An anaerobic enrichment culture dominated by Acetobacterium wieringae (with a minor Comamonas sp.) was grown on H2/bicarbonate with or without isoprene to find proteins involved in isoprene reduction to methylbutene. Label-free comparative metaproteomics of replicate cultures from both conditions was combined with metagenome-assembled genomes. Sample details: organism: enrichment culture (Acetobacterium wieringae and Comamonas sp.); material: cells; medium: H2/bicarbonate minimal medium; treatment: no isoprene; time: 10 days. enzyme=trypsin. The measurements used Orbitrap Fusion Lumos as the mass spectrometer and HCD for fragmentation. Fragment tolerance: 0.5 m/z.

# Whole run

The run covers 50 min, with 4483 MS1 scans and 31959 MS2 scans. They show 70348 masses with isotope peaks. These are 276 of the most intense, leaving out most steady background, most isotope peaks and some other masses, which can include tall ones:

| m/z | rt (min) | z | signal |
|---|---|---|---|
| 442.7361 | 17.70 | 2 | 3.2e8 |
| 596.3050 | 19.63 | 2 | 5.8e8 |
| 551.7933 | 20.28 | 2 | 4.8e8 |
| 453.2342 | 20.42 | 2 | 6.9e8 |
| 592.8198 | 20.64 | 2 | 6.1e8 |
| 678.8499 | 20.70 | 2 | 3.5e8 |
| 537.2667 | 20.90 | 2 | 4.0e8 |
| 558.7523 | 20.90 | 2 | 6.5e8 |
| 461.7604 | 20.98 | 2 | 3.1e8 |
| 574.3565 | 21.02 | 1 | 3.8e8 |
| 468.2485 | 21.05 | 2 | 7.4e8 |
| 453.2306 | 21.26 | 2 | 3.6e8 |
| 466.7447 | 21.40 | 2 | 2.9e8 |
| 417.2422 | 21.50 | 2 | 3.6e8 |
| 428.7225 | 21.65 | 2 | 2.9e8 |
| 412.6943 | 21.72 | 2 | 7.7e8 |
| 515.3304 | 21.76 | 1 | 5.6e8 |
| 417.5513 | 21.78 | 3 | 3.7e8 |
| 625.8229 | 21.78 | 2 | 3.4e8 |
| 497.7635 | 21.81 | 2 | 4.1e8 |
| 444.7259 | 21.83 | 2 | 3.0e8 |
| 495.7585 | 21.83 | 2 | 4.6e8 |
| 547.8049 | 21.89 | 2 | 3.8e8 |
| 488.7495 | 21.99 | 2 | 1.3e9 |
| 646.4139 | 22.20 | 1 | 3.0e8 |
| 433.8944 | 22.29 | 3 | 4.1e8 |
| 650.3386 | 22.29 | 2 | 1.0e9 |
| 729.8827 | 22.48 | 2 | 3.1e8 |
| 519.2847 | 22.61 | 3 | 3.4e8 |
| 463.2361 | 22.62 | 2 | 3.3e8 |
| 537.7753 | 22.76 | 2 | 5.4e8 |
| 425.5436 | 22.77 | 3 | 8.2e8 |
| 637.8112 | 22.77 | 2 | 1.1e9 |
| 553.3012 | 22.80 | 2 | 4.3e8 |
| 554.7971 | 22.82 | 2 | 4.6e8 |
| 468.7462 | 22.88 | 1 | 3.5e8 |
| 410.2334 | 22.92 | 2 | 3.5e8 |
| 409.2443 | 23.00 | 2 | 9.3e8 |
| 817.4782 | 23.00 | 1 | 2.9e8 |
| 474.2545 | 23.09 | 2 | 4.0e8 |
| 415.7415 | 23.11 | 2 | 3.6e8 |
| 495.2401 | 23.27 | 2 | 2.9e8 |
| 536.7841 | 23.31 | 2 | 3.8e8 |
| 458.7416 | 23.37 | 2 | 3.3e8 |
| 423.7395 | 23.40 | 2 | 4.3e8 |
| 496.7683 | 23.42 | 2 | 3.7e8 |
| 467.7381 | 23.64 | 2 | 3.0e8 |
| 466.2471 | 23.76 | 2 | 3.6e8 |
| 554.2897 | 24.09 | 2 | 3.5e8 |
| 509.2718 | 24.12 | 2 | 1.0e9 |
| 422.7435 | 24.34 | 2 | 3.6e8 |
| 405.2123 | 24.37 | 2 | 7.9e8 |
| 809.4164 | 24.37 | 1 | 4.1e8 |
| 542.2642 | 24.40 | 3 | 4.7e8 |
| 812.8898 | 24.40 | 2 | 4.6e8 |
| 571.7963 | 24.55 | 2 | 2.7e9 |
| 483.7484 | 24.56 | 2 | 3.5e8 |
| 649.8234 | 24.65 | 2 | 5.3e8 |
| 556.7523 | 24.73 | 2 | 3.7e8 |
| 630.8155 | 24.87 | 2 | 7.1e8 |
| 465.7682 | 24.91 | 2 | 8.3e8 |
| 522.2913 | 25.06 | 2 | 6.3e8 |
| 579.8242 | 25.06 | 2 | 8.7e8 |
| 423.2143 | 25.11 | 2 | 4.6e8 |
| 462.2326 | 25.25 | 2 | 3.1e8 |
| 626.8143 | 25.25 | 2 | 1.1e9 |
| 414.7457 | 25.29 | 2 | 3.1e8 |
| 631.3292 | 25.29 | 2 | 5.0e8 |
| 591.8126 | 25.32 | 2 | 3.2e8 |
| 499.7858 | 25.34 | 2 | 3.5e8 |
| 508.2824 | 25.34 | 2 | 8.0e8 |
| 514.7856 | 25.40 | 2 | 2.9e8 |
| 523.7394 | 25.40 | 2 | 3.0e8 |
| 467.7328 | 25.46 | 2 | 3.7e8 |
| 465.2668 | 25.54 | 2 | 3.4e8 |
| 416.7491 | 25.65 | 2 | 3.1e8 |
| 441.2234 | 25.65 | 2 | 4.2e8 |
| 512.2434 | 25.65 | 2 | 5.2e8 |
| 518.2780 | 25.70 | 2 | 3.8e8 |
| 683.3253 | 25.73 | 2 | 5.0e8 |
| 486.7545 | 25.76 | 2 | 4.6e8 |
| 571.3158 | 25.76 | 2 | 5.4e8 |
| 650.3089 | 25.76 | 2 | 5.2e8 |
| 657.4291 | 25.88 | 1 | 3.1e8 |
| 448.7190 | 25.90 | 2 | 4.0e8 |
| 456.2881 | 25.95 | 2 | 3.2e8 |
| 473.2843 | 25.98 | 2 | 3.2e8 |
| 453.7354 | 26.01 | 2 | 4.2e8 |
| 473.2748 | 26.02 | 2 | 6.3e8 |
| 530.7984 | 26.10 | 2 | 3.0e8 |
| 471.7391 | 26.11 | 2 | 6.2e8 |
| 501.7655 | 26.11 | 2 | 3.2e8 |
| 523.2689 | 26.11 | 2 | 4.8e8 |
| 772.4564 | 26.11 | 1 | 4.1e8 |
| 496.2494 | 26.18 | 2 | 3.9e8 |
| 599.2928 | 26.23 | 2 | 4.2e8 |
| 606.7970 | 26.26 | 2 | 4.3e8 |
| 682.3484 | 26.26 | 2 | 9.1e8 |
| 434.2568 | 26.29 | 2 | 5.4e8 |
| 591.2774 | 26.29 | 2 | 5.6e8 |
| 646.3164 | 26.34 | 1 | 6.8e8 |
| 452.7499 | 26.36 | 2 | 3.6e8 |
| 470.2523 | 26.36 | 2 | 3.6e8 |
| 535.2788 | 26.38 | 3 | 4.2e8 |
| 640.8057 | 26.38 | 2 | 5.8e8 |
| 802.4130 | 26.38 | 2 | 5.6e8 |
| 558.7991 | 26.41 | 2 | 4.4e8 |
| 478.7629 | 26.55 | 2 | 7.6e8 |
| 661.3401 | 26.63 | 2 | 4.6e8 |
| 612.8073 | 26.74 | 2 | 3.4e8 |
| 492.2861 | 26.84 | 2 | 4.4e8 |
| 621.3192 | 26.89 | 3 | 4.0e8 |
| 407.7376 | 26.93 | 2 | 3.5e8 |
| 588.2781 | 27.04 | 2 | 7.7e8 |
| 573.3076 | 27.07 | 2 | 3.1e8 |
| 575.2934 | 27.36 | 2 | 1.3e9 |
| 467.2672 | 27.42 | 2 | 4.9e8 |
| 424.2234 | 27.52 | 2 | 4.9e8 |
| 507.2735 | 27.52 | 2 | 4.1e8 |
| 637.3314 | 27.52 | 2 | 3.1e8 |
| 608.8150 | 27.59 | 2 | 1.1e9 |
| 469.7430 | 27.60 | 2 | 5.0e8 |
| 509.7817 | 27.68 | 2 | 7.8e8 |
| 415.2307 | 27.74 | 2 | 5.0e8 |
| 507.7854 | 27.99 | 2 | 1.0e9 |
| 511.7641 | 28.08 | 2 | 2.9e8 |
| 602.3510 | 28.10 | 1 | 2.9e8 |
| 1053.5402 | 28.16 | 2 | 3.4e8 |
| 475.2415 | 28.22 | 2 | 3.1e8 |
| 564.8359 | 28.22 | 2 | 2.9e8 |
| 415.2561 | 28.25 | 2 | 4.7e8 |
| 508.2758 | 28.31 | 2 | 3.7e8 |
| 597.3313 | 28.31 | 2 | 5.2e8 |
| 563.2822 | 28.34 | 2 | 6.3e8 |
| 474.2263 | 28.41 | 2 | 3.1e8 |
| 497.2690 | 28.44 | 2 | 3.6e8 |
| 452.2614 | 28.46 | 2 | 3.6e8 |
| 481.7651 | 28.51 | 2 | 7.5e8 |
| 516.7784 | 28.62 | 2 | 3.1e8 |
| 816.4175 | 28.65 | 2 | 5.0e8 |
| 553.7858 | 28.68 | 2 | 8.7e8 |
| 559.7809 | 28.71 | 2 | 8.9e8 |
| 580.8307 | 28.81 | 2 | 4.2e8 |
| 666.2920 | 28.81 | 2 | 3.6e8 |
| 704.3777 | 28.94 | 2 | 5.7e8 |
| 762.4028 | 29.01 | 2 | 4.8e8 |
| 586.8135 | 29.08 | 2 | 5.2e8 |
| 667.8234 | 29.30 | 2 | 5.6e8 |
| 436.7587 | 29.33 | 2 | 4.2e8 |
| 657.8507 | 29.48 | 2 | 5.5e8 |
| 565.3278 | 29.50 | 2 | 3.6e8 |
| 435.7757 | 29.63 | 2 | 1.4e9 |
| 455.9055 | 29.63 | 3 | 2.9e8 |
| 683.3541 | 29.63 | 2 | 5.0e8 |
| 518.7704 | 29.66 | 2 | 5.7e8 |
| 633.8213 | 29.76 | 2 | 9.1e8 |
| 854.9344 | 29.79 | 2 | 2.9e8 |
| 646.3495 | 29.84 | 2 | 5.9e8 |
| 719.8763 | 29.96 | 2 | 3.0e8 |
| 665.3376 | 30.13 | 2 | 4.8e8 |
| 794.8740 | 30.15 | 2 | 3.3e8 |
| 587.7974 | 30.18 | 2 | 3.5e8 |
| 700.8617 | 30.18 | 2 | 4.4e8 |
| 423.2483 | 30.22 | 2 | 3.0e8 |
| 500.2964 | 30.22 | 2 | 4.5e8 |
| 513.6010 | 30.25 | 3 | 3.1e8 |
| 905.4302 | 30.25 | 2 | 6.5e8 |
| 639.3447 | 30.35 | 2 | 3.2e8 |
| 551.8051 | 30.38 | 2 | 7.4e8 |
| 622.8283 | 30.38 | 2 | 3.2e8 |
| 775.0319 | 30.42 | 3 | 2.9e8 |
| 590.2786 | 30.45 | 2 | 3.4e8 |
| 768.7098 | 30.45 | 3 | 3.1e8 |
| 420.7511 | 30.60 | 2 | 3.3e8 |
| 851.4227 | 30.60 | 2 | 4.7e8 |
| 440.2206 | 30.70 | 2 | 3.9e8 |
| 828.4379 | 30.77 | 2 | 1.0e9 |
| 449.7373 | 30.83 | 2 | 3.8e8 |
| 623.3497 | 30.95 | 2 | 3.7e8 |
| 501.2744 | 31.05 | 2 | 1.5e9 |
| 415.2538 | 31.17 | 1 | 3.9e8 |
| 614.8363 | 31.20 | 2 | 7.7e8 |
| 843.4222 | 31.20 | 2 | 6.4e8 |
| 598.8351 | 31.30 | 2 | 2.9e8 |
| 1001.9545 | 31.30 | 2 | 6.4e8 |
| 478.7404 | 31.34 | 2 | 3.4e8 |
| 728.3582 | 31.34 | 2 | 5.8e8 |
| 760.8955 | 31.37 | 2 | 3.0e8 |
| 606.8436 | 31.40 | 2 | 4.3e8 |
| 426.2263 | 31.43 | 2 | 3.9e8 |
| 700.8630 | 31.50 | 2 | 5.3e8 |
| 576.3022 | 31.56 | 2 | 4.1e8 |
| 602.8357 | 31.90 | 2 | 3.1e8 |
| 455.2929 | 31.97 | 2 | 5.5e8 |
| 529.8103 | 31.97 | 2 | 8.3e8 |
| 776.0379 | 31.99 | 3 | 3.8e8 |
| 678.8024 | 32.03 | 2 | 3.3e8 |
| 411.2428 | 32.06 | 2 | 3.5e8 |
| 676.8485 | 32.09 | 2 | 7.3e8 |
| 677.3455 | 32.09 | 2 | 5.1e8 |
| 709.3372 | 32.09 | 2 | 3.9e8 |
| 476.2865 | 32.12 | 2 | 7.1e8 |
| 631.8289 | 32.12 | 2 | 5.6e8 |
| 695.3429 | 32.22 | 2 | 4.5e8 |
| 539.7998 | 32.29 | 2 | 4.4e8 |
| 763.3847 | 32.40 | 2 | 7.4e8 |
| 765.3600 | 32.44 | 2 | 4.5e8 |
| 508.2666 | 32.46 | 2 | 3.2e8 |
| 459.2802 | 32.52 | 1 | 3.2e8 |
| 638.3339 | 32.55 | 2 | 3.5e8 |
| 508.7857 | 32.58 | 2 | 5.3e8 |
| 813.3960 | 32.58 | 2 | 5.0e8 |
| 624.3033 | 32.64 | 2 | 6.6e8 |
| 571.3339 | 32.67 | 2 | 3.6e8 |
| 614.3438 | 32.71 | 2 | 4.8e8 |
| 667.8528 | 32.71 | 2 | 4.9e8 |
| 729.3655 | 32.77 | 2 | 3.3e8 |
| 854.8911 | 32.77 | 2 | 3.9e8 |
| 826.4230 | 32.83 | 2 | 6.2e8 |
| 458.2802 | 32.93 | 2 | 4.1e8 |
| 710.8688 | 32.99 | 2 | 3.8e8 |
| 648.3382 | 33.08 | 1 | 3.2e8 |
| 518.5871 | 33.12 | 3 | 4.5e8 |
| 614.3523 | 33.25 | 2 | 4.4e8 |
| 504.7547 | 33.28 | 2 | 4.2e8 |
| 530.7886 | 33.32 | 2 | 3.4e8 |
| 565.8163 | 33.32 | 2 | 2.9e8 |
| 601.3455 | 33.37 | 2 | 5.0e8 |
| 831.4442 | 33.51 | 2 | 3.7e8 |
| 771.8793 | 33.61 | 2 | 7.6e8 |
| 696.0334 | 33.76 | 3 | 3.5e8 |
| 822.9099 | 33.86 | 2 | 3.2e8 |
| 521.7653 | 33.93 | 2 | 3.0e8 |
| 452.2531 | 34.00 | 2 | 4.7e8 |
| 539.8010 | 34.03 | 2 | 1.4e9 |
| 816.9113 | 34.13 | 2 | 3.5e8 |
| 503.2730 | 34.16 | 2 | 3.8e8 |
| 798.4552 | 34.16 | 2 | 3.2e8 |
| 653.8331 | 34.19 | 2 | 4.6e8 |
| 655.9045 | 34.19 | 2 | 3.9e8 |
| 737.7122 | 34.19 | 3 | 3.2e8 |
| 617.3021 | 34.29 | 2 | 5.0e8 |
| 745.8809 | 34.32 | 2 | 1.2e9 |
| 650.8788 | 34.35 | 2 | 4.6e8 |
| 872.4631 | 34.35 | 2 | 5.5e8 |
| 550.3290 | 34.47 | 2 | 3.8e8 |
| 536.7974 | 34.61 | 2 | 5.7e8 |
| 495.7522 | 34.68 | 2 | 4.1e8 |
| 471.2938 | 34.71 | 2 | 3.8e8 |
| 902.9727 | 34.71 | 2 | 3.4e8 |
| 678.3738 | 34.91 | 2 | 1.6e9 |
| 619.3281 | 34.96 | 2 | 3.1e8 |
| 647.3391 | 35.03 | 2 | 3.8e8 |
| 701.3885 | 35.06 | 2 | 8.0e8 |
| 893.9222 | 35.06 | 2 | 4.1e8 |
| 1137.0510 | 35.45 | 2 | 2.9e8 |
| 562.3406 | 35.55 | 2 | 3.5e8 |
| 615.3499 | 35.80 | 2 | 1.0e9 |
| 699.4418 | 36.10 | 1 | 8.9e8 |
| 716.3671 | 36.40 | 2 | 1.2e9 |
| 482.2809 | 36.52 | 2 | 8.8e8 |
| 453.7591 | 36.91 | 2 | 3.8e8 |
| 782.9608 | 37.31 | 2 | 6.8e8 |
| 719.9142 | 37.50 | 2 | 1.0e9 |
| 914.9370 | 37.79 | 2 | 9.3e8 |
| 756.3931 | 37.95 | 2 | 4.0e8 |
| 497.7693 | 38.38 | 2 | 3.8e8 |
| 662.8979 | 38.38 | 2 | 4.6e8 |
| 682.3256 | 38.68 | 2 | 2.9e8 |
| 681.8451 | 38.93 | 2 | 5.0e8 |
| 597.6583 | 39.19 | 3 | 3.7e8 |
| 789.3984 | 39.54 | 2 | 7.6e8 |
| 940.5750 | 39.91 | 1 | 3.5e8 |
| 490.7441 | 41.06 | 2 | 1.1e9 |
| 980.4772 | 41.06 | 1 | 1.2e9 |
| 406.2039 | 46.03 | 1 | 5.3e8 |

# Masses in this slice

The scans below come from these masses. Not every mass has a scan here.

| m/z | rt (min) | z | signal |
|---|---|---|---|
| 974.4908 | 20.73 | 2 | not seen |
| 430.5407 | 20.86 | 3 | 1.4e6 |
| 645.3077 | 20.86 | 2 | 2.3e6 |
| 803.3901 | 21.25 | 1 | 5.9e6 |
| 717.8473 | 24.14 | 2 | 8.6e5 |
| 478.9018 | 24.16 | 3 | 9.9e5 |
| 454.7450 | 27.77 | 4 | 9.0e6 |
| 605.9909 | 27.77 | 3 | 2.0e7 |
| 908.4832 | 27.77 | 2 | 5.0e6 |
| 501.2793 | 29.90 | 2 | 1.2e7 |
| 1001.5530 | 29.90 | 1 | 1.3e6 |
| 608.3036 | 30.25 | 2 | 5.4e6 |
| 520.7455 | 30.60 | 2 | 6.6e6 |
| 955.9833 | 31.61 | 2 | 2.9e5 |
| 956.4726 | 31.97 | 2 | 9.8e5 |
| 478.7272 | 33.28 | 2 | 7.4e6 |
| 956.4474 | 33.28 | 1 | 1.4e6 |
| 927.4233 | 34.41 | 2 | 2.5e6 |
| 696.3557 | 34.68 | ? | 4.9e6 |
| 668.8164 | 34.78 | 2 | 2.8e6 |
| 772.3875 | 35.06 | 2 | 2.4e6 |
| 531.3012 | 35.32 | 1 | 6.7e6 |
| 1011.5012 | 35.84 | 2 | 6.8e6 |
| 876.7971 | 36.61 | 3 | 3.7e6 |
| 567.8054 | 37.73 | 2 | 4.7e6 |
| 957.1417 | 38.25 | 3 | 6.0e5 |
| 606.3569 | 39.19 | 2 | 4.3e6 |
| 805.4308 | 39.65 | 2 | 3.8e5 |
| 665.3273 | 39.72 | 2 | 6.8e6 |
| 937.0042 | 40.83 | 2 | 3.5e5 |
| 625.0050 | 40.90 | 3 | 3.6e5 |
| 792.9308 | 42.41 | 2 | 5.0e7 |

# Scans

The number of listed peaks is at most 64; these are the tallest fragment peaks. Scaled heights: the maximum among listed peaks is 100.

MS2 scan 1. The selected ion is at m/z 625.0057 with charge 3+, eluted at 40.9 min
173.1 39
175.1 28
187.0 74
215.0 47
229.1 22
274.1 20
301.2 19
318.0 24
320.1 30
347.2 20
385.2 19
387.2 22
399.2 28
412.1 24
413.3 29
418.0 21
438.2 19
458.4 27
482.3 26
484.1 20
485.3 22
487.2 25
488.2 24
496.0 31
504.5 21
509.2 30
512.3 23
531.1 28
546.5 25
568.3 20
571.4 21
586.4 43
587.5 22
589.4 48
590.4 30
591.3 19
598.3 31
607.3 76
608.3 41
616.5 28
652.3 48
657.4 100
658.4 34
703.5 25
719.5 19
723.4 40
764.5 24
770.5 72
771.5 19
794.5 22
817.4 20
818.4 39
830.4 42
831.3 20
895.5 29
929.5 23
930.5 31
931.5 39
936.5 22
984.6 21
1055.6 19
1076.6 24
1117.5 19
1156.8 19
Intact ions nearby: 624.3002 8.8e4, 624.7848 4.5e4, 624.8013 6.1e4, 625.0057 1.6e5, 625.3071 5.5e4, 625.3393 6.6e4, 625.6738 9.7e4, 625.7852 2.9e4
Top candidate: DVAGDGTTTATLLAQAIVR
Confidence: 99%
Annotation: 657.4 (y6); 187.0 (a2); 770.5 (y7); 215.0 (b2); 586.4 (y5); 830.4 (y17++); 818.4 (b9); 658.4 (y6 13C); 496.0 (b11++); 598.3 (b7-H2O); 175.1 (y1); 458.4 (y4); 794.5 (y16++); 587.5 (y5 13C); 387.2 (y3); 984.6 (y9); 274.1 (y2); 1055.6 (y10); 771.5 (y7 13C); 1156.8 (y11)

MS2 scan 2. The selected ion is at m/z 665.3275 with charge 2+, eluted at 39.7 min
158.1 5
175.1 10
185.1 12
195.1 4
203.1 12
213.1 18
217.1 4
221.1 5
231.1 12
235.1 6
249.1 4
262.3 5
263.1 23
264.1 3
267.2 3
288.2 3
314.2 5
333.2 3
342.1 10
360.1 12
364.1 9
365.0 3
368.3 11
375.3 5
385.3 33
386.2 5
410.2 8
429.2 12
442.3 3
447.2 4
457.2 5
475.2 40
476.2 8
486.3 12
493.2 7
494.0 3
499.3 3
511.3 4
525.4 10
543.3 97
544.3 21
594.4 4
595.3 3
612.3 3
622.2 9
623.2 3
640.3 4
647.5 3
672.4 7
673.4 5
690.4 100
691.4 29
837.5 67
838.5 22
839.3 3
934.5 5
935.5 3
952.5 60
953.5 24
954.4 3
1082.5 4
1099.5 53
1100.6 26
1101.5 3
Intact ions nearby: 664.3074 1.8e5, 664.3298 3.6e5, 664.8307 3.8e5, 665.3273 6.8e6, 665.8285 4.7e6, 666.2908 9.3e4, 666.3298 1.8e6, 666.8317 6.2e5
Top candidate: ETFDFFGTPIR
Confidence: 99%
Annotation: 690.4 (y6); 543.3 (y5); 837.5 (y7); 952.5 (y8); 1099.5 (y9); 475.2 (b4-H2O); 385.3 (y3); 691.4 (y6 13C); 1100.6 (y9 13C); 953.5 (y8 13C); 838.5 (y7 13C); 544.3 (y5 13C); 213.1 (b2-H2O); 486.3 (y4); 360.1 (b3-H2O); 203.1 (a2); 231.1 (b2); 368.3 (y3-NH3); 175.1 (y1); 525.4 (y5-H2O); 622.2 (b5-H2O); 493.2 (b4); 672.4 (y6-H2O); 386.2 (y3 13C); 158.1 (y1-NH3); 934.5 (y8-H2O); 1082.5 (y9-NH3); 640.3 (b5); 612.3 (a5); 288.2 (y2); 494.0 (b4 13C); 623.2 (b5-H2O 13C)

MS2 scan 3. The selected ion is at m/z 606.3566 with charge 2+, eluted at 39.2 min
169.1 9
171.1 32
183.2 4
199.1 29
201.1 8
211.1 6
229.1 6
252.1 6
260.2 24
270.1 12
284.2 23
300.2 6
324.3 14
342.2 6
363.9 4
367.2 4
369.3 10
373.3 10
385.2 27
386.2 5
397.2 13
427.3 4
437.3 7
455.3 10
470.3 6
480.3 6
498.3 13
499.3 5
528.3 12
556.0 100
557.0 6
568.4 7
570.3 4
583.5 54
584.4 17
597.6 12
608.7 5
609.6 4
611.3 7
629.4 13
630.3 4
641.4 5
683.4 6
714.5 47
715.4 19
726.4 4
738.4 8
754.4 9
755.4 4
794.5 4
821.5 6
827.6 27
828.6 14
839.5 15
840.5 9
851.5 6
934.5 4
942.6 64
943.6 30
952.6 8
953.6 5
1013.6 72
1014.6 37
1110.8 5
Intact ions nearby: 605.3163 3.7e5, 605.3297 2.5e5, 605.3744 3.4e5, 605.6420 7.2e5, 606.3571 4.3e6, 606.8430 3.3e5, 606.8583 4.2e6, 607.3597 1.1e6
Top candidate: TPADIMPLIIK
Confidence: 99%
Annotation: 556.0 (y10++); 1013.6 (y9); 942.6 (y8); 583.5 (y5); 714.5 (y6); 1014.6 (y9 13C); 171.1 (a2); 943.6 (y8 13C); 199.1 (b2); 827.6 (y7); 385.2 (b4); 260.2 (y2); 715.4 (y6 13C); 584.4 (y5 13C); 839.5 (b8); 828.6 (y7 13C); 498.3 (b5); 629.4 (b6); 270.1 (b3); 597.6 (p-H2O++); 373.3 (y3); 840.5 (b8 13C); 952.6 (b9); 611.3 (b6-H2O); 470.3 (a5); 480.3 (b5-H2O); 821.5 (b8-H2O); 252.1 (b3-H2O); 499.3 (b5 13C); 1110.8 (y10); 386.2 (b4 13C); 953.6 (b9 13C); 726.4 (b7); 367.2 (b4-H2O); 934.5 (b9-H2O); 630.3 (b6 13C)

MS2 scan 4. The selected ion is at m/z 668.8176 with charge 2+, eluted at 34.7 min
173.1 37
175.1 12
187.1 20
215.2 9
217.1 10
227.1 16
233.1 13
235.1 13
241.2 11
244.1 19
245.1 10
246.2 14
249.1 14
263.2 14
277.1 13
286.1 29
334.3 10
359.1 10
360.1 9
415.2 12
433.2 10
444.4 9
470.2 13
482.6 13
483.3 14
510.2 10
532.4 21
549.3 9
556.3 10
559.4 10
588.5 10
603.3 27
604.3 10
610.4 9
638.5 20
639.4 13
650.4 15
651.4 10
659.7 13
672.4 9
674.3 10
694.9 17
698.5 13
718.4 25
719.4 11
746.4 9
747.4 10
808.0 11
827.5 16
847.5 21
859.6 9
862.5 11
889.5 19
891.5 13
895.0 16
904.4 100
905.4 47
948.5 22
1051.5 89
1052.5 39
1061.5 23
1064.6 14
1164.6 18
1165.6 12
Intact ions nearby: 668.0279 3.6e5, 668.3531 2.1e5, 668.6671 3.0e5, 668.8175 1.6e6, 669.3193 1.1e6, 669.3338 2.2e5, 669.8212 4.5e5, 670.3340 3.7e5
Top candidate: TALFGEDANWGR
Confidence: 99%
Annotation: 904.4 (y8); 1051.5 (y9); 905.4 (y8 13C); 1052.5 (y9 13C); 173.1 (b2); 286.1 (b3); 603.3 (y5); 718.4 (y6); 847.5 (y7); 532.4 (y4); 1164.6 (y10); 1165.6 (y10 13C); 415.2 (b4-H2O or y7-H2O++); 175.1 (y1); 719.4 (y6 13C); 433.2 (b4); 604.3 (y5 13C); 215.2 (y2-NH3)

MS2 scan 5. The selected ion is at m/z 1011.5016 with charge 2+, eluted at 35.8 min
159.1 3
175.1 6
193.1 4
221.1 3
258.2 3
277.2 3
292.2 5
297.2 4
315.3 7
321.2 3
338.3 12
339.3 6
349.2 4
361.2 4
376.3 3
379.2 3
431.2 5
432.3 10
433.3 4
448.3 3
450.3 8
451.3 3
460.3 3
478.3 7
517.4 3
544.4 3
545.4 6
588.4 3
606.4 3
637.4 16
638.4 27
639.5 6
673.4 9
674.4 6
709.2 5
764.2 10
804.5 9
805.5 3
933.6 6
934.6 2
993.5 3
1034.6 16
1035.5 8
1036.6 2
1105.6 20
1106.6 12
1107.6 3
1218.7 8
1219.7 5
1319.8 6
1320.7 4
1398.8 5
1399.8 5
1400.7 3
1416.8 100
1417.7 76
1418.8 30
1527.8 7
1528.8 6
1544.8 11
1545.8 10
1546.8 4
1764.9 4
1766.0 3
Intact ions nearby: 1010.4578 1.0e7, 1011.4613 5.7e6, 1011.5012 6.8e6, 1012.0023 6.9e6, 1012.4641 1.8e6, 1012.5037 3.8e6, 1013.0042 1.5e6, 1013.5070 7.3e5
Top candidate: SAVGYQPTLATEMGALQER
Confidence: 99%
Annotation: 1416.8 (y13); 1417.7 (y13 13C); 1105.6 (y10); 1034.6 (y9); 1106.6 (y10 13C); 1544.8 (y14); 1545.8 (y14 13C); 764.2 (y14-H2O++); 432.3 (y3); 804.5 (y7 or b8); 673.4 (y6); 1218.7 (y11 or b12); 450.3 (a5); 1035.5 (y9 13C); 1527.8 (y14-NH3); 478.3 (b5); 315.3 (b4); 545.4 (y4); 175.1 (y1); 1319.8 (y12); 933.6 (y8); 1528.8 (y14-NH3 13C); 1399.8 (y13-NH3); 1398.8 (y13-H2O); 297.2 (b4-H2O); 1764.9 (y16); 1320.7 (y12 13C); 258.2 (b3); 606.4 (b6); 460.3 (b5-H2O); 1766.0 (y16 13C); 544.4 (y10-H2O++); 588.4 (b6-H2O); 159.1 (b2); 1400.7 (y13-NH3 13C); 934.6 (y8 13C)

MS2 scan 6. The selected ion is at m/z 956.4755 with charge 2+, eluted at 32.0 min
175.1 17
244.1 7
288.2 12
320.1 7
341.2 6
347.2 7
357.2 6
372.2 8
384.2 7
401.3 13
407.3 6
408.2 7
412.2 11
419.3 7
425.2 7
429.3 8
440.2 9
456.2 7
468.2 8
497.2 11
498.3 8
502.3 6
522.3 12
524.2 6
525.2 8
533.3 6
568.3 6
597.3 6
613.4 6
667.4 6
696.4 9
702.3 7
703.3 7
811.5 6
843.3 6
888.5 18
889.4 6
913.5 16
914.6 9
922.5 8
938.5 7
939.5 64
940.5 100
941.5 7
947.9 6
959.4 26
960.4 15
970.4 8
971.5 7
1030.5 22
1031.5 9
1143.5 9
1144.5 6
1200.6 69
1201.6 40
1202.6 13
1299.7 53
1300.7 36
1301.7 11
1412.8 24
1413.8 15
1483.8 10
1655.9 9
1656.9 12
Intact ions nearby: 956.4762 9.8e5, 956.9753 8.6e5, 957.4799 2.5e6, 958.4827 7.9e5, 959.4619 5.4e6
Top candidate: GAQN(deam)GAIVGLAAGEEATPER
Confidence: 95%
Annotation: 1200.6 (y12); 1299.7 (y13); 1201.6 (y12 13C); 1300.7 (y13 13C); 959.4 (y9); 1412.8 (y14); 1030.5 (y10); 888.5 (y8); 175.1 (y1); 960.4 (y9 13C); 1413.8 (y14 13C); 401.3 (y3); 412.2 (b5-NH3); 1483.8 (y15); 1143.5 (y11); 1031.5 (y10 13C); 1655.9 (y17); 372.2 (b4); 429.3 (b5); 384.2 (y3-NH3); 702.3 (y6); 1144.5 (y11 13C); 889.4 (y8 13C); 502.3 (y4); 613.4 (b7)

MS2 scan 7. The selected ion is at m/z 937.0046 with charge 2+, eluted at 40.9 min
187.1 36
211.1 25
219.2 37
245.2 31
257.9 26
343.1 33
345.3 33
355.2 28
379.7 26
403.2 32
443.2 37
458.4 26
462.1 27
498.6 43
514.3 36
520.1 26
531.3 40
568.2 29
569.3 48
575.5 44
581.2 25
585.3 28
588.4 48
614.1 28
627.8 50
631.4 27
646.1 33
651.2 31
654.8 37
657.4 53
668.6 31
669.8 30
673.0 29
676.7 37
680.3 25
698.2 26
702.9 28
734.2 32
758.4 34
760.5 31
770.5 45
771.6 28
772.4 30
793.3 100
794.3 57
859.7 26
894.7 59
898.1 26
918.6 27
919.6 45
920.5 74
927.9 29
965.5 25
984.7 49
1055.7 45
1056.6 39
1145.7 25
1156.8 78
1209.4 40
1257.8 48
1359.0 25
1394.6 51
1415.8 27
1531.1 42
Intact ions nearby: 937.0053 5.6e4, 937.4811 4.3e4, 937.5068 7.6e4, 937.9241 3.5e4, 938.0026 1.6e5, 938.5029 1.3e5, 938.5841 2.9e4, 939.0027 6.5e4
The same neutral mass as scan 1, at another charge and at about the same time. Shared peaks include that scan's y4, y6, y7, y9, y10 and y11.
Top candidate: DVAGDGTTTATLLAQAIVR
Confidence: 98%
Annotation: 1156.8 (y11); 657.4 (y6); 984.7 (y9); 1257.8 (y12); 1055.7 (y10); 770.5 (y7); 1056.6 (y10 13C); 187.1 (a2); 343.1 (b4); 927.9 (p-H2O++); 771.6 (y7 13C); 1415.8 (y14); 458.4 (y4); 1359.0 (y13); 680.3 (y13++)

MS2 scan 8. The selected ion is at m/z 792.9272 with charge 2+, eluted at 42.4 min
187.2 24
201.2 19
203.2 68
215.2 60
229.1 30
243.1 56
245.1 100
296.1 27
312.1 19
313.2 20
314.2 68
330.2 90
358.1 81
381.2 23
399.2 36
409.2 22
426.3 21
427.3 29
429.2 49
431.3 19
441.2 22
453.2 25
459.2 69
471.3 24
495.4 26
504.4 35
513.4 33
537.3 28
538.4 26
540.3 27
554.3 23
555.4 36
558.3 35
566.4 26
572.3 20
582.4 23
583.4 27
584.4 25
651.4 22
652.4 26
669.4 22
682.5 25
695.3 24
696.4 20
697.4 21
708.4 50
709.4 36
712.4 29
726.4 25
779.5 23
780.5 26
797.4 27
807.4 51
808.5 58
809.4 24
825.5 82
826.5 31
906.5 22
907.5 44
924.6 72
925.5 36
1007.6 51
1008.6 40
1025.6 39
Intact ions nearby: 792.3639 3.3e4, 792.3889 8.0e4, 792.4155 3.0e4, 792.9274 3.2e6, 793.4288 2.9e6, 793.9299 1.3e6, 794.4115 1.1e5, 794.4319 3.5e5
Top candidate: ELALQNGVVTLDELA
Confidence: 99%
Annotation: 825.5 (b8); 924.6 (b9); 314.2 (b3); 203.2 (y2); 215.2 (a2); 243.1 (b2); 807.4 (b8-H2O); 1007.6 (b10-H2O); 708.4 (b7-H2O); 1008.6 (b10-H2O 13C); 1025.6 (b10); 555.4 (b5); 925.5 (b9 13C); 826.5 (b8 13C); 427.3 (b4); 537.3 (b5-H2O); 296.1 (b3-H2O); 652.4 (b6-NH3); 726.4 (b7); 669.4 (b6); 651.4 (b6-H2O); 409.2 (b4-H2O); 906.5 (b9-H2O)

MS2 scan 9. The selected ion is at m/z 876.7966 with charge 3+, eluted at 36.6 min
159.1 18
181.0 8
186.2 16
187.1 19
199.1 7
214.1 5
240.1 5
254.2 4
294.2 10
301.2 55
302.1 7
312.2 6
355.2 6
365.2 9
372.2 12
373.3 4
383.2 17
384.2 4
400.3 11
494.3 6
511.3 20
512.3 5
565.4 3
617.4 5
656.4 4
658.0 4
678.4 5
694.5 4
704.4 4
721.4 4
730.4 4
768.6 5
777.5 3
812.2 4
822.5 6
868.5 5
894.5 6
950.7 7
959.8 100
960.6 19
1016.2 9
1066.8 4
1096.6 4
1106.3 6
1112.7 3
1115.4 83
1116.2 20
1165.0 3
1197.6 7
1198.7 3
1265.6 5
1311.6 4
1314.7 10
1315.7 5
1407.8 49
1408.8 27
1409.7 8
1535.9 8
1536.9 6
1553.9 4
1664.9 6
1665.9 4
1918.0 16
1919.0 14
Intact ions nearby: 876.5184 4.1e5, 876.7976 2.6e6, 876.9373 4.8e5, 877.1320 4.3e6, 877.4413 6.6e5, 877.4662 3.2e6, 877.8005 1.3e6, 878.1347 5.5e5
Top candidate: SVNVPTIPGVEKPITSDSEALEFAK
Confidence: 99%
Annotation: 959.8 (y18++); 1115.4 (y21++); 301.2 (b3); 1407.8 (y13); 1408.8 (y13 13C); 187.1 (b2); 159.1 (a2); 383.2 (b4-NH3); 1918.0 (y18); 1919.0 (y18 13C); 372.2 (a4); 400.3 (b4); 1016.2 (y19++); 365.2 (y3); 1535.9 (y14); 1197.6 (y11); 950.7 (y18-H2O++); 1536.9 (y14 13C); 1664.9 (y15); 894.5 (y8); 494.3 (y4); 768.6 (y14++); 678.4 (y6); 1066.8 (y20++); 1096.6 (y10); 694.5 (b7-NH3); 704.4 (y13++); 384.2 (b4-NH3 13C); 1665.9 (y15 13C); 1198.7 (y11 13C); 1165.0 (y22++)

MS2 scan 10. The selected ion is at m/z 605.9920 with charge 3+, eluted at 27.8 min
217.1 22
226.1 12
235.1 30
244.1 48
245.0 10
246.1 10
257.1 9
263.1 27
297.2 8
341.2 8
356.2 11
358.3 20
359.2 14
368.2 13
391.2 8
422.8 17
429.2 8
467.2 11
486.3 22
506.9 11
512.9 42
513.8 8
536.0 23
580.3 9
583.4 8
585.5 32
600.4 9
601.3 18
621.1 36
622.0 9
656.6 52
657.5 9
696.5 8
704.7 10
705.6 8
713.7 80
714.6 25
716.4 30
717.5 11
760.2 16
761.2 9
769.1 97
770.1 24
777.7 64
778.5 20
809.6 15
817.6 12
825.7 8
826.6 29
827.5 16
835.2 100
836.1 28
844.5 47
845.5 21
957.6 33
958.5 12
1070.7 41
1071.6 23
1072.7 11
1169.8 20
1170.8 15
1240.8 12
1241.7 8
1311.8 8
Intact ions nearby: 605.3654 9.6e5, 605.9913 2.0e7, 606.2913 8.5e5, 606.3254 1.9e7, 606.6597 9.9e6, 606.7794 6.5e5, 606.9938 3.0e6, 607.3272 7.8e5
Top candidate: FDQNAAVLIKDDKNPK
Confidence: 99%
Annotation: 835.2 (y15++); 713.7 (y13++); 777.7 (y14++); 656.6 (y12++); 244.1 (y2); 844.5 (y7); 1070.7 (y9); 621.1 (y11++); 957.6 (y8); 585.5 (y10++); 716.4 (y6); 235.1 (a2); 263.1 (b2); 1071.6 (y9 13C); 536.0 (y9++); 486.3 (y4); 845.5 (y7 13C); 358.3 (y3); 1169.8 (y10); 601.3 (y5); 422.8 (y7++); 1170.8 (y10 13C); 958.5 (y8 13C); 1240.8 (y11); 226.1 (y2-H2O); 717.5 (y6 13C); 1241.7 (y11 13C); 391.2 (b3); 341.2 (y3-NH3); 1311.8 (y12); 583.4 (y5-H2O)

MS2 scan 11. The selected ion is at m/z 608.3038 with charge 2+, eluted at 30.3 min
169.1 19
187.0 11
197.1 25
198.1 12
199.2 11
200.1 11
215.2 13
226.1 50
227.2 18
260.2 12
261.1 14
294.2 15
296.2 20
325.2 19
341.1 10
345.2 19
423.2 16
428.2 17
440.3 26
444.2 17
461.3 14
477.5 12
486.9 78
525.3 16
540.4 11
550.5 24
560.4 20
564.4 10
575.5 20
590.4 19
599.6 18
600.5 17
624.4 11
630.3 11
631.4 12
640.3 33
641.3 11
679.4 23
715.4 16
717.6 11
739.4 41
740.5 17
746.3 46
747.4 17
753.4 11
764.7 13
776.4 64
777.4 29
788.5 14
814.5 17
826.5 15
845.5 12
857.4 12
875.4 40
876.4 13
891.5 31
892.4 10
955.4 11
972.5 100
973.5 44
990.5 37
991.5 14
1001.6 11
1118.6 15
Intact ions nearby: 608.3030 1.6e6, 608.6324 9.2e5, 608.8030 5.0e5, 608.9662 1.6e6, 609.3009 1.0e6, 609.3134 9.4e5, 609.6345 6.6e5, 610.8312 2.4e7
Top candidate: PQVDPELFDR
Confidence: 90%
Annotation: 776.4 (y6); 226.1 (b2); 990.5 (y8); 891.5 (y7); 777.4 (y6 13C); 440.3 (b4); 679.4 (y5); 325.2 (b3); 599.6 (p-H2O++); 423.2 (b4-NH3); 1118.6 (y9); 991.5 (y8 13C); 892.4 (y7 13C)

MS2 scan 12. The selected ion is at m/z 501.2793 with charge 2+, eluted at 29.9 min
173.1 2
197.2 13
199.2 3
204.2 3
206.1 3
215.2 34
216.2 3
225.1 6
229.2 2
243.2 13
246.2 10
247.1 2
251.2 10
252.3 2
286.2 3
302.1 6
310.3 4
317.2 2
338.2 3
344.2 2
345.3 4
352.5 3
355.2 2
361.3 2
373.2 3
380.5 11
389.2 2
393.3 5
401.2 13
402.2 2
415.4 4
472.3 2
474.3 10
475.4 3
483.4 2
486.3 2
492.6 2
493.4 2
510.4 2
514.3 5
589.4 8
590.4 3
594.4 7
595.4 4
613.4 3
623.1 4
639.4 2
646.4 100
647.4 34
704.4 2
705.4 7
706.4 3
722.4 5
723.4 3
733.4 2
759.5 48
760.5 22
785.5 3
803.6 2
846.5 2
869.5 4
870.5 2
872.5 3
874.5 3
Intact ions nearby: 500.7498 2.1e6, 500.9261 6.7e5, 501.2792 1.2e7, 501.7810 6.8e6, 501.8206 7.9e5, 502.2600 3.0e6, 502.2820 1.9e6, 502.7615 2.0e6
Top candidate: ELIGDEVVK
Confidence: 99%
Annotation: 646.4 (y6); 759.5 (y7); 647.4 (y6 13C); 215.2 (a2); 760.5 (y7 13C); 243.2 (b2); 380.5 (y7++); 246.2 (y2); 474.3 (y4); 589.4 (y5); 225.1 (b2-H2O); 345.3 (y3); 475.4 (y4 13C); 590.4 (y5 13C); 872.5 (y8); 338.2 (b3-H2O); 639.4 (b6-H2O); 510.4 (b5-H2O)

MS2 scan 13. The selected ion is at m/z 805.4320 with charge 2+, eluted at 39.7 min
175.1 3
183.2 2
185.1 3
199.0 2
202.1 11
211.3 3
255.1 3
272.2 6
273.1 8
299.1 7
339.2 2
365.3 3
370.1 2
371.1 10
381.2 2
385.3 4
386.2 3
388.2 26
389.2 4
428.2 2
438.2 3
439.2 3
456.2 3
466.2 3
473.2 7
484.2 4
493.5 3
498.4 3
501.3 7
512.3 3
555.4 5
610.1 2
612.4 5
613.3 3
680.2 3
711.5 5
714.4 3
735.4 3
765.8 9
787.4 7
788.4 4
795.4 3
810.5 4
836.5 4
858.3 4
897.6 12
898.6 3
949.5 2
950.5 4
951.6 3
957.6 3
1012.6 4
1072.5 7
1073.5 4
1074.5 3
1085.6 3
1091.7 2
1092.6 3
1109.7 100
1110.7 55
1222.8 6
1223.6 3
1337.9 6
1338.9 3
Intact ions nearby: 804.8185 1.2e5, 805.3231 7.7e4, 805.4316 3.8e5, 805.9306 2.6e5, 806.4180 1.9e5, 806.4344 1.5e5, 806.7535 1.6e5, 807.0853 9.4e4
Top candidate: SNADIPDSVVNLLPR
Confidence: 99%
Annotation: 1109.7 (y10); 1110.7 (y10 13C); 388.2 (b4); 897.6 (y8); 202.1 (b2); 371.1 (b4-NH3); 273.1 (b3); 473.2 (a5); 501.3 (b5); 1222.8 (y11); 272.2 (y2); 1337.9 (y12); 555.4 (y10++); 711.5 (y6); 612.4 (y5); 1012.6 (y9); 484.2 (b5-NH3); 385.3 (y3); 389.2 (b4 13C); 810.5 (y7); 1223.6 (y11 13C); 175.1 (y1); 1092.6 (y10-NH3); 898.6 (y8 13C); 1338.9 (y12 13C); 185.1 (b2-NH3); 498.4 (y4); 370.1 (b4-H2O); 1091.7 (y10-H2O)

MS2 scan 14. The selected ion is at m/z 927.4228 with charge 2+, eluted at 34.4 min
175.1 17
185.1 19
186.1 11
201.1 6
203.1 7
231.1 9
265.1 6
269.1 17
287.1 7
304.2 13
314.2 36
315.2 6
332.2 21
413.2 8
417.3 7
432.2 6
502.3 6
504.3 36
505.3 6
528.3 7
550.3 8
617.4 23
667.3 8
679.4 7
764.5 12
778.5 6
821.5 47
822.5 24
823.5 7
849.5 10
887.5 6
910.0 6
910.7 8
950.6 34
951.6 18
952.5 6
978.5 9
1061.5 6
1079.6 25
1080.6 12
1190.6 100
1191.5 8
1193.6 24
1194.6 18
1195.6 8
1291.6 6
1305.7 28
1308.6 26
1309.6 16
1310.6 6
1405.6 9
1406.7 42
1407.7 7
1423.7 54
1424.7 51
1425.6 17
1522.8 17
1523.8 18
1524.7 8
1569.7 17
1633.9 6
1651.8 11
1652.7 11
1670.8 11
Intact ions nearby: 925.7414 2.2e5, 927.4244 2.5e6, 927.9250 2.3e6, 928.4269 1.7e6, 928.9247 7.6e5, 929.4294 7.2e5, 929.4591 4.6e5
Top candidate: TTEVDDNEEGFLSIER
Confidence: 99%
Annotation: 1423.7 (y12); 1424.7 (y12 13C); 821.5 (y7); 314.2 (b3-H2O); 504.3 (y4); 950.6 (y8); 1308.6 (y11); 1079.6 (y9); 1193.6 (y10); 822.5 (y7 13C); 617.4 (y5); 332.2 (b3); 185.1 (b2-H2O); 951.6 (y8 13C); 1194.6 (y10 13C); 1523.8 (y13 13C); 175.1 (y1 or a2); 1522.8 (y13); 1309.6 (y11 13C); 304.2 (y2 or a3); 1080.6 (y9 13C); 764.5 (y6); 1652.7 (y14 13C); 1651.8 (y14); 1405.6 (y12-H2O); 413.2 (b4-H2O); 417.3 (y3); 203.1 (b2); 287.1 (y2-NH3); 528.3 (b5-H2O); 505.3 (y4 13C); 1633.9 (y14-H2O); 1061.5 (y9-H2O); 1291.6 (y11-NH3); 887.5 (b8-NH3)

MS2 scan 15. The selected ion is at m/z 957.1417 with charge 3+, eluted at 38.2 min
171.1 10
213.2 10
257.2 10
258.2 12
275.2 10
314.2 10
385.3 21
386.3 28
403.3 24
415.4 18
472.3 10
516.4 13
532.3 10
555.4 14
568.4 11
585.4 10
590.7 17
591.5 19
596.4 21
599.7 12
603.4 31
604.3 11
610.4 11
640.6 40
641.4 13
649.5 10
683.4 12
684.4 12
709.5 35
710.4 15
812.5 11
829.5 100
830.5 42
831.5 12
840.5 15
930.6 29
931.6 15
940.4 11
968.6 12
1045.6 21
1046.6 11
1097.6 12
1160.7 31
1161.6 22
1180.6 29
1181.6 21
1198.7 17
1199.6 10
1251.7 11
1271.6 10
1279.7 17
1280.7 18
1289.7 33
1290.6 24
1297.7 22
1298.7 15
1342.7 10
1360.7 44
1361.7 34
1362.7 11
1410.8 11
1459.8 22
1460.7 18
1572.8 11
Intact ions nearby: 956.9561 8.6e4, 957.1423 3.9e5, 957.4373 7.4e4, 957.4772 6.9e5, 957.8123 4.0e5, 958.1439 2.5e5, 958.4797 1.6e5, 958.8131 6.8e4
Top candidate: VADGGPVIMQETVIVAEDDTPESIQQK
Confidence: 99%
Annotation: 829.5 (y7); 1360.7 (y12); 830.5 (y7 13C); 640.6 (b13-H2O++); 709.5 (b8); 1361.7 (y12 13C); 1289.7 (y11); 1160.7 (y10); 603.4 (y5); 1180.6 (b12-H2O); 930.6 (y8); 386.3 (y3-NH3); 403.3 (y3); 1290.6 (y11 13C); 1161.6 (y10 13C); 1459.8 (y13); 1297.7 (b13); 596.4 (b7); 1045.6 (y9); 385.3 (y3-H2O); 1460.7 (y13 13C); 1280.7 (b13-NH3); 415.4 (y7++); 1279.7 (b13-H2O); 1198.7 (b12); 840.5 (b9); 931.6 (y8 13C); 1298.7 (b13 13C); 710.4 (b8 13C); 516.4 (y4); 1097.6 (b11); 258.2 (a3 or y2-NH3); 968.6 (b10); 1046.6 (y9 13C); 1410.8 (b14); 604.3 (y5 13C); 1572.8 (y14); 812.5 (y7-NH3 or a9); 568.4 (a7); 1199.6 (b12 13C); 1342.7 (y12-H2O); 171.1 (b2); 649.5 (b13++); 1271.6 (y11-H2O); 257.2 (y2-H2O); 585.4 (y5-H2O); 275.2 (y2)

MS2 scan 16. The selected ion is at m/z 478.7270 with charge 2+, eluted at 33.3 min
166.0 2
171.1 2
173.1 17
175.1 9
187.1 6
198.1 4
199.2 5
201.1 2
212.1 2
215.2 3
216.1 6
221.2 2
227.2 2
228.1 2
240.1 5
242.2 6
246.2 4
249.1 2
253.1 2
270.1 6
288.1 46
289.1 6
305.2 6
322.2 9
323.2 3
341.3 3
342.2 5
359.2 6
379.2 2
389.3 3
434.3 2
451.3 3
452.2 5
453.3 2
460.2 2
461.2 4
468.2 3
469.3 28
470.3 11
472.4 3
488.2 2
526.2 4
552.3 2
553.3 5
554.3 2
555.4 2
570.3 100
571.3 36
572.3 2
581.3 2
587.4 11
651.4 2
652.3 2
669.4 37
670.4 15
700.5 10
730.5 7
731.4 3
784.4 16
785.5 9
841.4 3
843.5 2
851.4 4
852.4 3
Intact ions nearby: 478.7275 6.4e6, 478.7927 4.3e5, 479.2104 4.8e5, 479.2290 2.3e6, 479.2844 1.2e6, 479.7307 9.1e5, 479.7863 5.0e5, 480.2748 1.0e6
Top candidate: DGDVTFFR
Confidence: 99%
Annotation: 570.3 (y4); 288.1 (b3); 669.4 (y5); 571.3 (y4 13C); 469.3 (y3); 173.1 (b2); 784.4 (y6); 670.4 (y5 13C); 470.3 (y3 13C); 175.1 (y1); 785.5 (y6 13C); 322.2 (y2); 359.2 (a4); 270.1 (b3-H2O); 305.2 (y2-NH3); 553.3 (y4-NH3); 452.2 (y3-NH3); 451.3 (y3-H2O); 841.4 (y7); 552.3 (y4-H2O); 460.2 (a5); 652.3 (y5-NH3); 554.3 (y4-NH3 13C); 488.2 (b5); 453.3 (y3-NH3 13C); 651.4 (y5-H2O)

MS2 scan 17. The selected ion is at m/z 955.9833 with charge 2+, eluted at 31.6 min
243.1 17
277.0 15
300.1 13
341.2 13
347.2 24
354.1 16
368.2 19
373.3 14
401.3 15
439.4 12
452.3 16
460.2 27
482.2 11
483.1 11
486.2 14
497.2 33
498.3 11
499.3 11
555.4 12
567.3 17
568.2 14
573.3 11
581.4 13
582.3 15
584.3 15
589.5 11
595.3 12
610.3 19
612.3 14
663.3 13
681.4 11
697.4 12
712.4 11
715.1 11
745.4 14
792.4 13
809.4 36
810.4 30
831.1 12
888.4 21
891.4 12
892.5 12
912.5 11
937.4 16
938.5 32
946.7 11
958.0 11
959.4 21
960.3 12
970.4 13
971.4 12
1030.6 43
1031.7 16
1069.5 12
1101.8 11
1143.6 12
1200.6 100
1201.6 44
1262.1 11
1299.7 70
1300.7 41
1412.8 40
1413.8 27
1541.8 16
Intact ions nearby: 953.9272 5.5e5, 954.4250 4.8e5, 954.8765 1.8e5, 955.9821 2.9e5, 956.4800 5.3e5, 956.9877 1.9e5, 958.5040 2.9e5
Compared with scan 6, this peptide measures about 0.98 Da lighter. The peaks in common include that scan's y3, y8, y9, y10, y11, y12, y13 and y14.
Top candidate: GAQNGAIVGLAAGEEATPER
Confidence: 99%
Annotation: 1200.6 (y12); 1299.7 (y13); 1201.6 (y12 13C); 1030.6 (y10); 1300.7 (y13 13C); 1412.8 (y14); 1413.8 (y14 13C); 888.4 (y8); 959.4 (y9); 354.1 (b4-NH3); 1031.7 (y10 13C); 401.3 (y3); 584.3 (a7); 612.3 (b7); 555.4 (y5-H2O); 960.3 (y9 13C); 595.3 (b7-NH3); 1143.6 (y11); 573.3 (y5); 482.2 (b6-NH3)

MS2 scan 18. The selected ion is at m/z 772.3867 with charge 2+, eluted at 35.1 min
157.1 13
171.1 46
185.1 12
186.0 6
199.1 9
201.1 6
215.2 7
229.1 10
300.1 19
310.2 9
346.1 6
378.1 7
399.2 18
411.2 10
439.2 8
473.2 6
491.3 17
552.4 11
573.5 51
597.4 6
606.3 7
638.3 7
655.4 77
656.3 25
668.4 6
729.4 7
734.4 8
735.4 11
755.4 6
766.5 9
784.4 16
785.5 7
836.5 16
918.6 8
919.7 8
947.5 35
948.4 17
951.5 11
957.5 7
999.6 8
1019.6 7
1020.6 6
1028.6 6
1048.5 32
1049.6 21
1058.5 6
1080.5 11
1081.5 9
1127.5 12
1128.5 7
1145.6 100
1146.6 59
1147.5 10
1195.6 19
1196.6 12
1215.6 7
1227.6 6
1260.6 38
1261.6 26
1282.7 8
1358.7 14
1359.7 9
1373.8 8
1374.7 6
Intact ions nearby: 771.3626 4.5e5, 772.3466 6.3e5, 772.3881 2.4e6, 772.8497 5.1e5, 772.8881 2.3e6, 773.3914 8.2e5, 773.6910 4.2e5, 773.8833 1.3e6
Top candidate: VAIDPTYEPFTYK
Confidence: 99%
Annotation: 1145.6 (y9); 655.4 (y5); 1146.6 (y9 13C); 573.5 (y9++); 171.1 (b2); 1260.6 (y10); 947.5 (y7); 1048.5 (y8); 1261.6 (y10 13C); 656.3 (y5 13C); 1049.6 (y8 13C); 399.2 (b4); 948.4 (y7 13C); 784.4 (y6); 1127.5 (y9-H2O); 411.2 (y3); 766.5 (y6-H2O); 310.2 (y2); 1373.8 (y11); 785.5 (y6 13C); 638.3 (y5-NH3); 597.4 (b6); 1374.7 (y11 13C)

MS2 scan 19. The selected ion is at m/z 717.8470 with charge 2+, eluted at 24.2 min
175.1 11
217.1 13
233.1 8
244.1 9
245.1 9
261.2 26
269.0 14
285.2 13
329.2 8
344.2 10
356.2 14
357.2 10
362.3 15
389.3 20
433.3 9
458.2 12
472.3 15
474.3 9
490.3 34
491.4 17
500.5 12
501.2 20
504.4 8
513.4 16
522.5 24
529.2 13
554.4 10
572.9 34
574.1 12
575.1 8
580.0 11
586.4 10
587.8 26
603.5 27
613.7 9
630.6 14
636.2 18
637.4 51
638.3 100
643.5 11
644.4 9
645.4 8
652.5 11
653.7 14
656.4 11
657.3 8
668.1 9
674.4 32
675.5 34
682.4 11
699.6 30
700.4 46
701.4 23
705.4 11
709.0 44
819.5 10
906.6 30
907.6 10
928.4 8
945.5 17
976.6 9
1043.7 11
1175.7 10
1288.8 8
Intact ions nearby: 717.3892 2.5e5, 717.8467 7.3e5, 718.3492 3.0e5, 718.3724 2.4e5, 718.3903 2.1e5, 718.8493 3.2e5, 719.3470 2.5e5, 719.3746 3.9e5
Top candidate: MEMHSNSKPFVK
Confidence: 99%
Annotation: 709.0 (p-H2O++); 490.3 (y4); 906.6 (y8); 261.2 (b2); 522.5 (y9++); 501.2 (a4); 945.5 (b8); 472.3 (y4-H2O); 529.2 (b4); 705.4 (y6); 652.5 (y11++); 1043.7 (y9); 819.5 (y7); 907.6 (y8 13C); 233.1 (a2); 1288.8 (b11); 928.4 (b8-NH3)

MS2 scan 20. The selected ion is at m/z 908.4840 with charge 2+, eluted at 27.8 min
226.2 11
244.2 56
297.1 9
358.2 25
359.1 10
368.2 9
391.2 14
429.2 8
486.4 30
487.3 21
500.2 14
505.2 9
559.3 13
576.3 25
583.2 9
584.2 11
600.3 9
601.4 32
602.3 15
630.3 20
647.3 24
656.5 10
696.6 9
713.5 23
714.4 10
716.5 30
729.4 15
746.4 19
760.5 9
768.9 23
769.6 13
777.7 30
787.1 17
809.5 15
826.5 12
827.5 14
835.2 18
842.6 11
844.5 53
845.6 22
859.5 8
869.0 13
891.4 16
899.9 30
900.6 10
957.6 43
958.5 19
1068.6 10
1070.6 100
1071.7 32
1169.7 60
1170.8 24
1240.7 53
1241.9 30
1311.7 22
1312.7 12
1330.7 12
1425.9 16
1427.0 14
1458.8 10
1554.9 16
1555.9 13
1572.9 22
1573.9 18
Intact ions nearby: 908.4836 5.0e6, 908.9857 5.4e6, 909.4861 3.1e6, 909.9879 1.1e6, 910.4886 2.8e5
Same neutral mass as scan 10, at another charge and at about the same time. The peaks in common include that scan's y8, y9, y10, y11, y12, y12++, y13++ and y15++.
Top candidate: FDQNAAVLIKDDKNPK
Confidence: 99%
Annotation: 1070.6 (y9); 1169.7 (y10); 244.2 (y2); 844.5 (y7); 1240.7 (y11); 957.6 (y8); 601.4 (y5); 1071.7 (y9 13C); 486.4 (y4); 899.9 (p-H2O++); 716.5 (y6); 1241.9 (y11 13C); 358.2 (y3); 576.3 (b5); 647.3 (b6); 1170.8 (y10 13C); 713.5 (y13++); 1311.7 (y12); 1572.9 (b14); 845.6 (y7 13C); 630.3 (b6-NH3); 746.4 (b7); 958.5 (y8 13C); 835.2 (y15++); 1573.9 (b14 13C); 787.1 (b14++); 1554.9 (b14-H2O); 1425.9 (y13); 602.3 (y5 13C); 729.4 (b7-NH3); 391.2 (b3); 827.5 (y7-NH3); 1427.0 (y13 13C); 1555.9 (b14-H2O 13C); 559.3 (b5-NH3); 1330.7 (b12); 226.2 (y2-H2O); 1458.8 (b13); 656.5 (y12++); 505.2 (b4); 859.5 (b8)

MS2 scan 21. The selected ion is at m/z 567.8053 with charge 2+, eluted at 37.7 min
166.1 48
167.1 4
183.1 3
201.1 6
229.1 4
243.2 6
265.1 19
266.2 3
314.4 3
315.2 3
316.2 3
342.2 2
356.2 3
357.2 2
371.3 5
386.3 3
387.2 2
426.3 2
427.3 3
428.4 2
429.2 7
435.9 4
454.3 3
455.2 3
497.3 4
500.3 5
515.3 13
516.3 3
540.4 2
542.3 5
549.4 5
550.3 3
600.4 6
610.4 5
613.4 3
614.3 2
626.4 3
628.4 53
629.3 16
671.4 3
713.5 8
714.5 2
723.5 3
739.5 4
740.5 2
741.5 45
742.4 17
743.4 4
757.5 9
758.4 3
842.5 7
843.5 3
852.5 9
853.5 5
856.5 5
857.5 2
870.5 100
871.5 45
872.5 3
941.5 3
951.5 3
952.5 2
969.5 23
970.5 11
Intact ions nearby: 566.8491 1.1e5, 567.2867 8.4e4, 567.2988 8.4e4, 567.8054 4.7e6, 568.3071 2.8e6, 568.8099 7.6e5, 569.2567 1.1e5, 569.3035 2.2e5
Top candidate: KADAELIEVF
Confidence: 99%
Annotation: 870.5 (b8); 628.4 (b6); 166.1 (y1); 871.5 (b8 13C); 741.5 (b7); 969.5 (b9); 265.1 (y2); 742.4 (b7 13C); 629.3 (b6 13C); 515.3 (b5); 970.5 (b9 13C); 852.5 (b8-H2O); 713.5 (a7); 842.5 (a8); 600.4 (a6); 610.4 (b6-H2O); 497.3 (b5-H2O); 315.2 (b3); 723.5 (b7-H2O); 386.3 (b4); 516.3 (b5 13C); 183.1 (b2-NH3); 951.5 (b9-H2O)

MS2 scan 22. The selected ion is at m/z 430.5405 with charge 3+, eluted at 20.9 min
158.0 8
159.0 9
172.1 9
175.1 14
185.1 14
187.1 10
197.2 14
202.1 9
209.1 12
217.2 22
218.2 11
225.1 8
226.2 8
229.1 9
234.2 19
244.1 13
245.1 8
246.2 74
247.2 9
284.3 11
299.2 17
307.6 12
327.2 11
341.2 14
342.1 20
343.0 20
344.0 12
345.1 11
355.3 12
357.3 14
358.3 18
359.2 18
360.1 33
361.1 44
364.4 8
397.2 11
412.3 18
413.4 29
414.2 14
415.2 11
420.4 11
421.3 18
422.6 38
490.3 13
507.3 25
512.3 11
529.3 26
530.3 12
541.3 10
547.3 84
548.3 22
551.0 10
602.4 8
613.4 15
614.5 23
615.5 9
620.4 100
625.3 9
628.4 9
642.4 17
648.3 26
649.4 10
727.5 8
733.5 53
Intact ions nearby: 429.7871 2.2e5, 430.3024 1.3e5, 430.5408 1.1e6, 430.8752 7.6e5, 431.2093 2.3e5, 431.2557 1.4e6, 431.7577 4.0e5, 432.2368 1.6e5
Top candidate: GNDKNLTGEDAR
Confidence: 99%
Annotation: 547.3 (y5); 246.2 (y2); 361.1 (y3); 648.3 (y6); 529.3 (b5); 548.3 (y5 13C); 642.4 (b6); 175.1 (y1); 490.3 (y4); 397.2 (b4-H2O); 512.3 (b5-NH3); 649.4 (y6 13C); 229.1 (y2-NH3); 172.1 (b2); 158.0 (y1-NH3)

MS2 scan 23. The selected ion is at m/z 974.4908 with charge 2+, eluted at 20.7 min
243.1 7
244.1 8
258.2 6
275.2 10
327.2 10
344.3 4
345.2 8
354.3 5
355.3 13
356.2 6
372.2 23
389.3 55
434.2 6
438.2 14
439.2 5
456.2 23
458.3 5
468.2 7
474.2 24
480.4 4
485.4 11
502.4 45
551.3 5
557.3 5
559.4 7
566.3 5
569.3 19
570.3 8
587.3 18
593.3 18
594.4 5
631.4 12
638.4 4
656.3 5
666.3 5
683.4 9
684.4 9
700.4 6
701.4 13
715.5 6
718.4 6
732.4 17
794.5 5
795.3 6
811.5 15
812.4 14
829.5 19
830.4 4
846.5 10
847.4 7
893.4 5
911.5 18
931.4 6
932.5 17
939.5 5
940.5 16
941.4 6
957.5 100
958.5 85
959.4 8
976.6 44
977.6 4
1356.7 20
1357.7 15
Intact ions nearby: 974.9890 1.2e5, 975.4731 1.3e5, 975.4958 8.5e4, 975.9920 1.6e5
Top candidate: no confident match

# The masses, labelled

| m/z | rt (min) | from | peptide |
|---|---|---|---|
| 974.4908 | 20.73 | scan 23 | no label |
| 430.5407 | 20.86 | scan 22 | GNDKNLTGEDAR |
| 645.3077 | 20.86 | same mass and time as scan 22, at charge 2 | GNDKNLTGEDAR |
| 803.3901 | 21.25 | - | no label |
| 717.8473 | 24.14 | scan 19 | MEMHSNSKPFVK |
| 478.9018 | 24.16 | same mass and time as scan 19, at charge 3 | MEMHSNSKPFVK |
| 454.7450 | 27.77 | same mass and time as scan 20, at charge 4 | FDQNAAVLIKDDKNPK |
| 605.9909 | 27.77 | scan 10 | FDQNAAVLIKDDKNPK |
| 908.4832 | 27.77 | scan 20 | FDQNAAVLIKDDKNPK |
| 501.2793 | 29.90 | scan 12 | ELIGDEVVK |
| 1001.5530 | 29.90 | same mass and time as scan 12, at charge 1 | ELIGDEVVK |
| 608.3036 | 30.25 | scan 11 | PQVDPELFDR |
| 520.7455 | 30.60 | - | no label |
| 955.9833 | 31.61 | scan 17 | GAQNGAIVGLAAGEEATPER |
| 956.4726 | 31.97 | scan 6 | GAQN(deam)GAIVGLAAGEEATPER |
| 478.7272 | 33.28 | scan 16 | DGDVTFFR |
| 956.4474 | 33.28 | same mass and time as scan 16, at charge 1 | DGDVTFFR |
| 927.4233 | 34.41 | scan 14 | TTEVDDNEEGFLSIER |
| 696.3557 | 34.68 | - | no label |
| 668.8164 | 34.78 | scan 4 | TALFGEDANWGR |
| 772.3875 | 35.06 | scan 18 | VAIDPTYEPFTYK |
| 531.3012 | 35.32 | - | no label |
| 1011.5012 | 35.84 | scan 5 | SAVGYQPTLATEMGALQER |
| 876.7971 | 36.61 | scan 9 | SVNVPTIPGVEKPITSDSEALEFAK |
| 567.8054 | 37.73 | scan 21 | KADAELIEVF |
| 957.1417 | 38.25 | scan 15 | VADGGPVIMQETVIVAEDDTPESIQQK |
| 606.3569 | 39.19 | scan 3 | TPADIMPLIIK |
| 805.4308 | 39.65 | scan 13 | SNADIPDSVVNLLPR |
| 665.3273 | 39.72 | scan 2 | ETFDFFGTPIR |
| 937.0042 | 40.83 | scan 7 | DVAGDGTTTATLLAQAIVR |
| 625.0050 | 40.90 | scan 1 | DVAGDGTTTATLLAQAIVR |
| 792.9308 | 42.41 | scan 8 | ELALQNGVVTLDELA |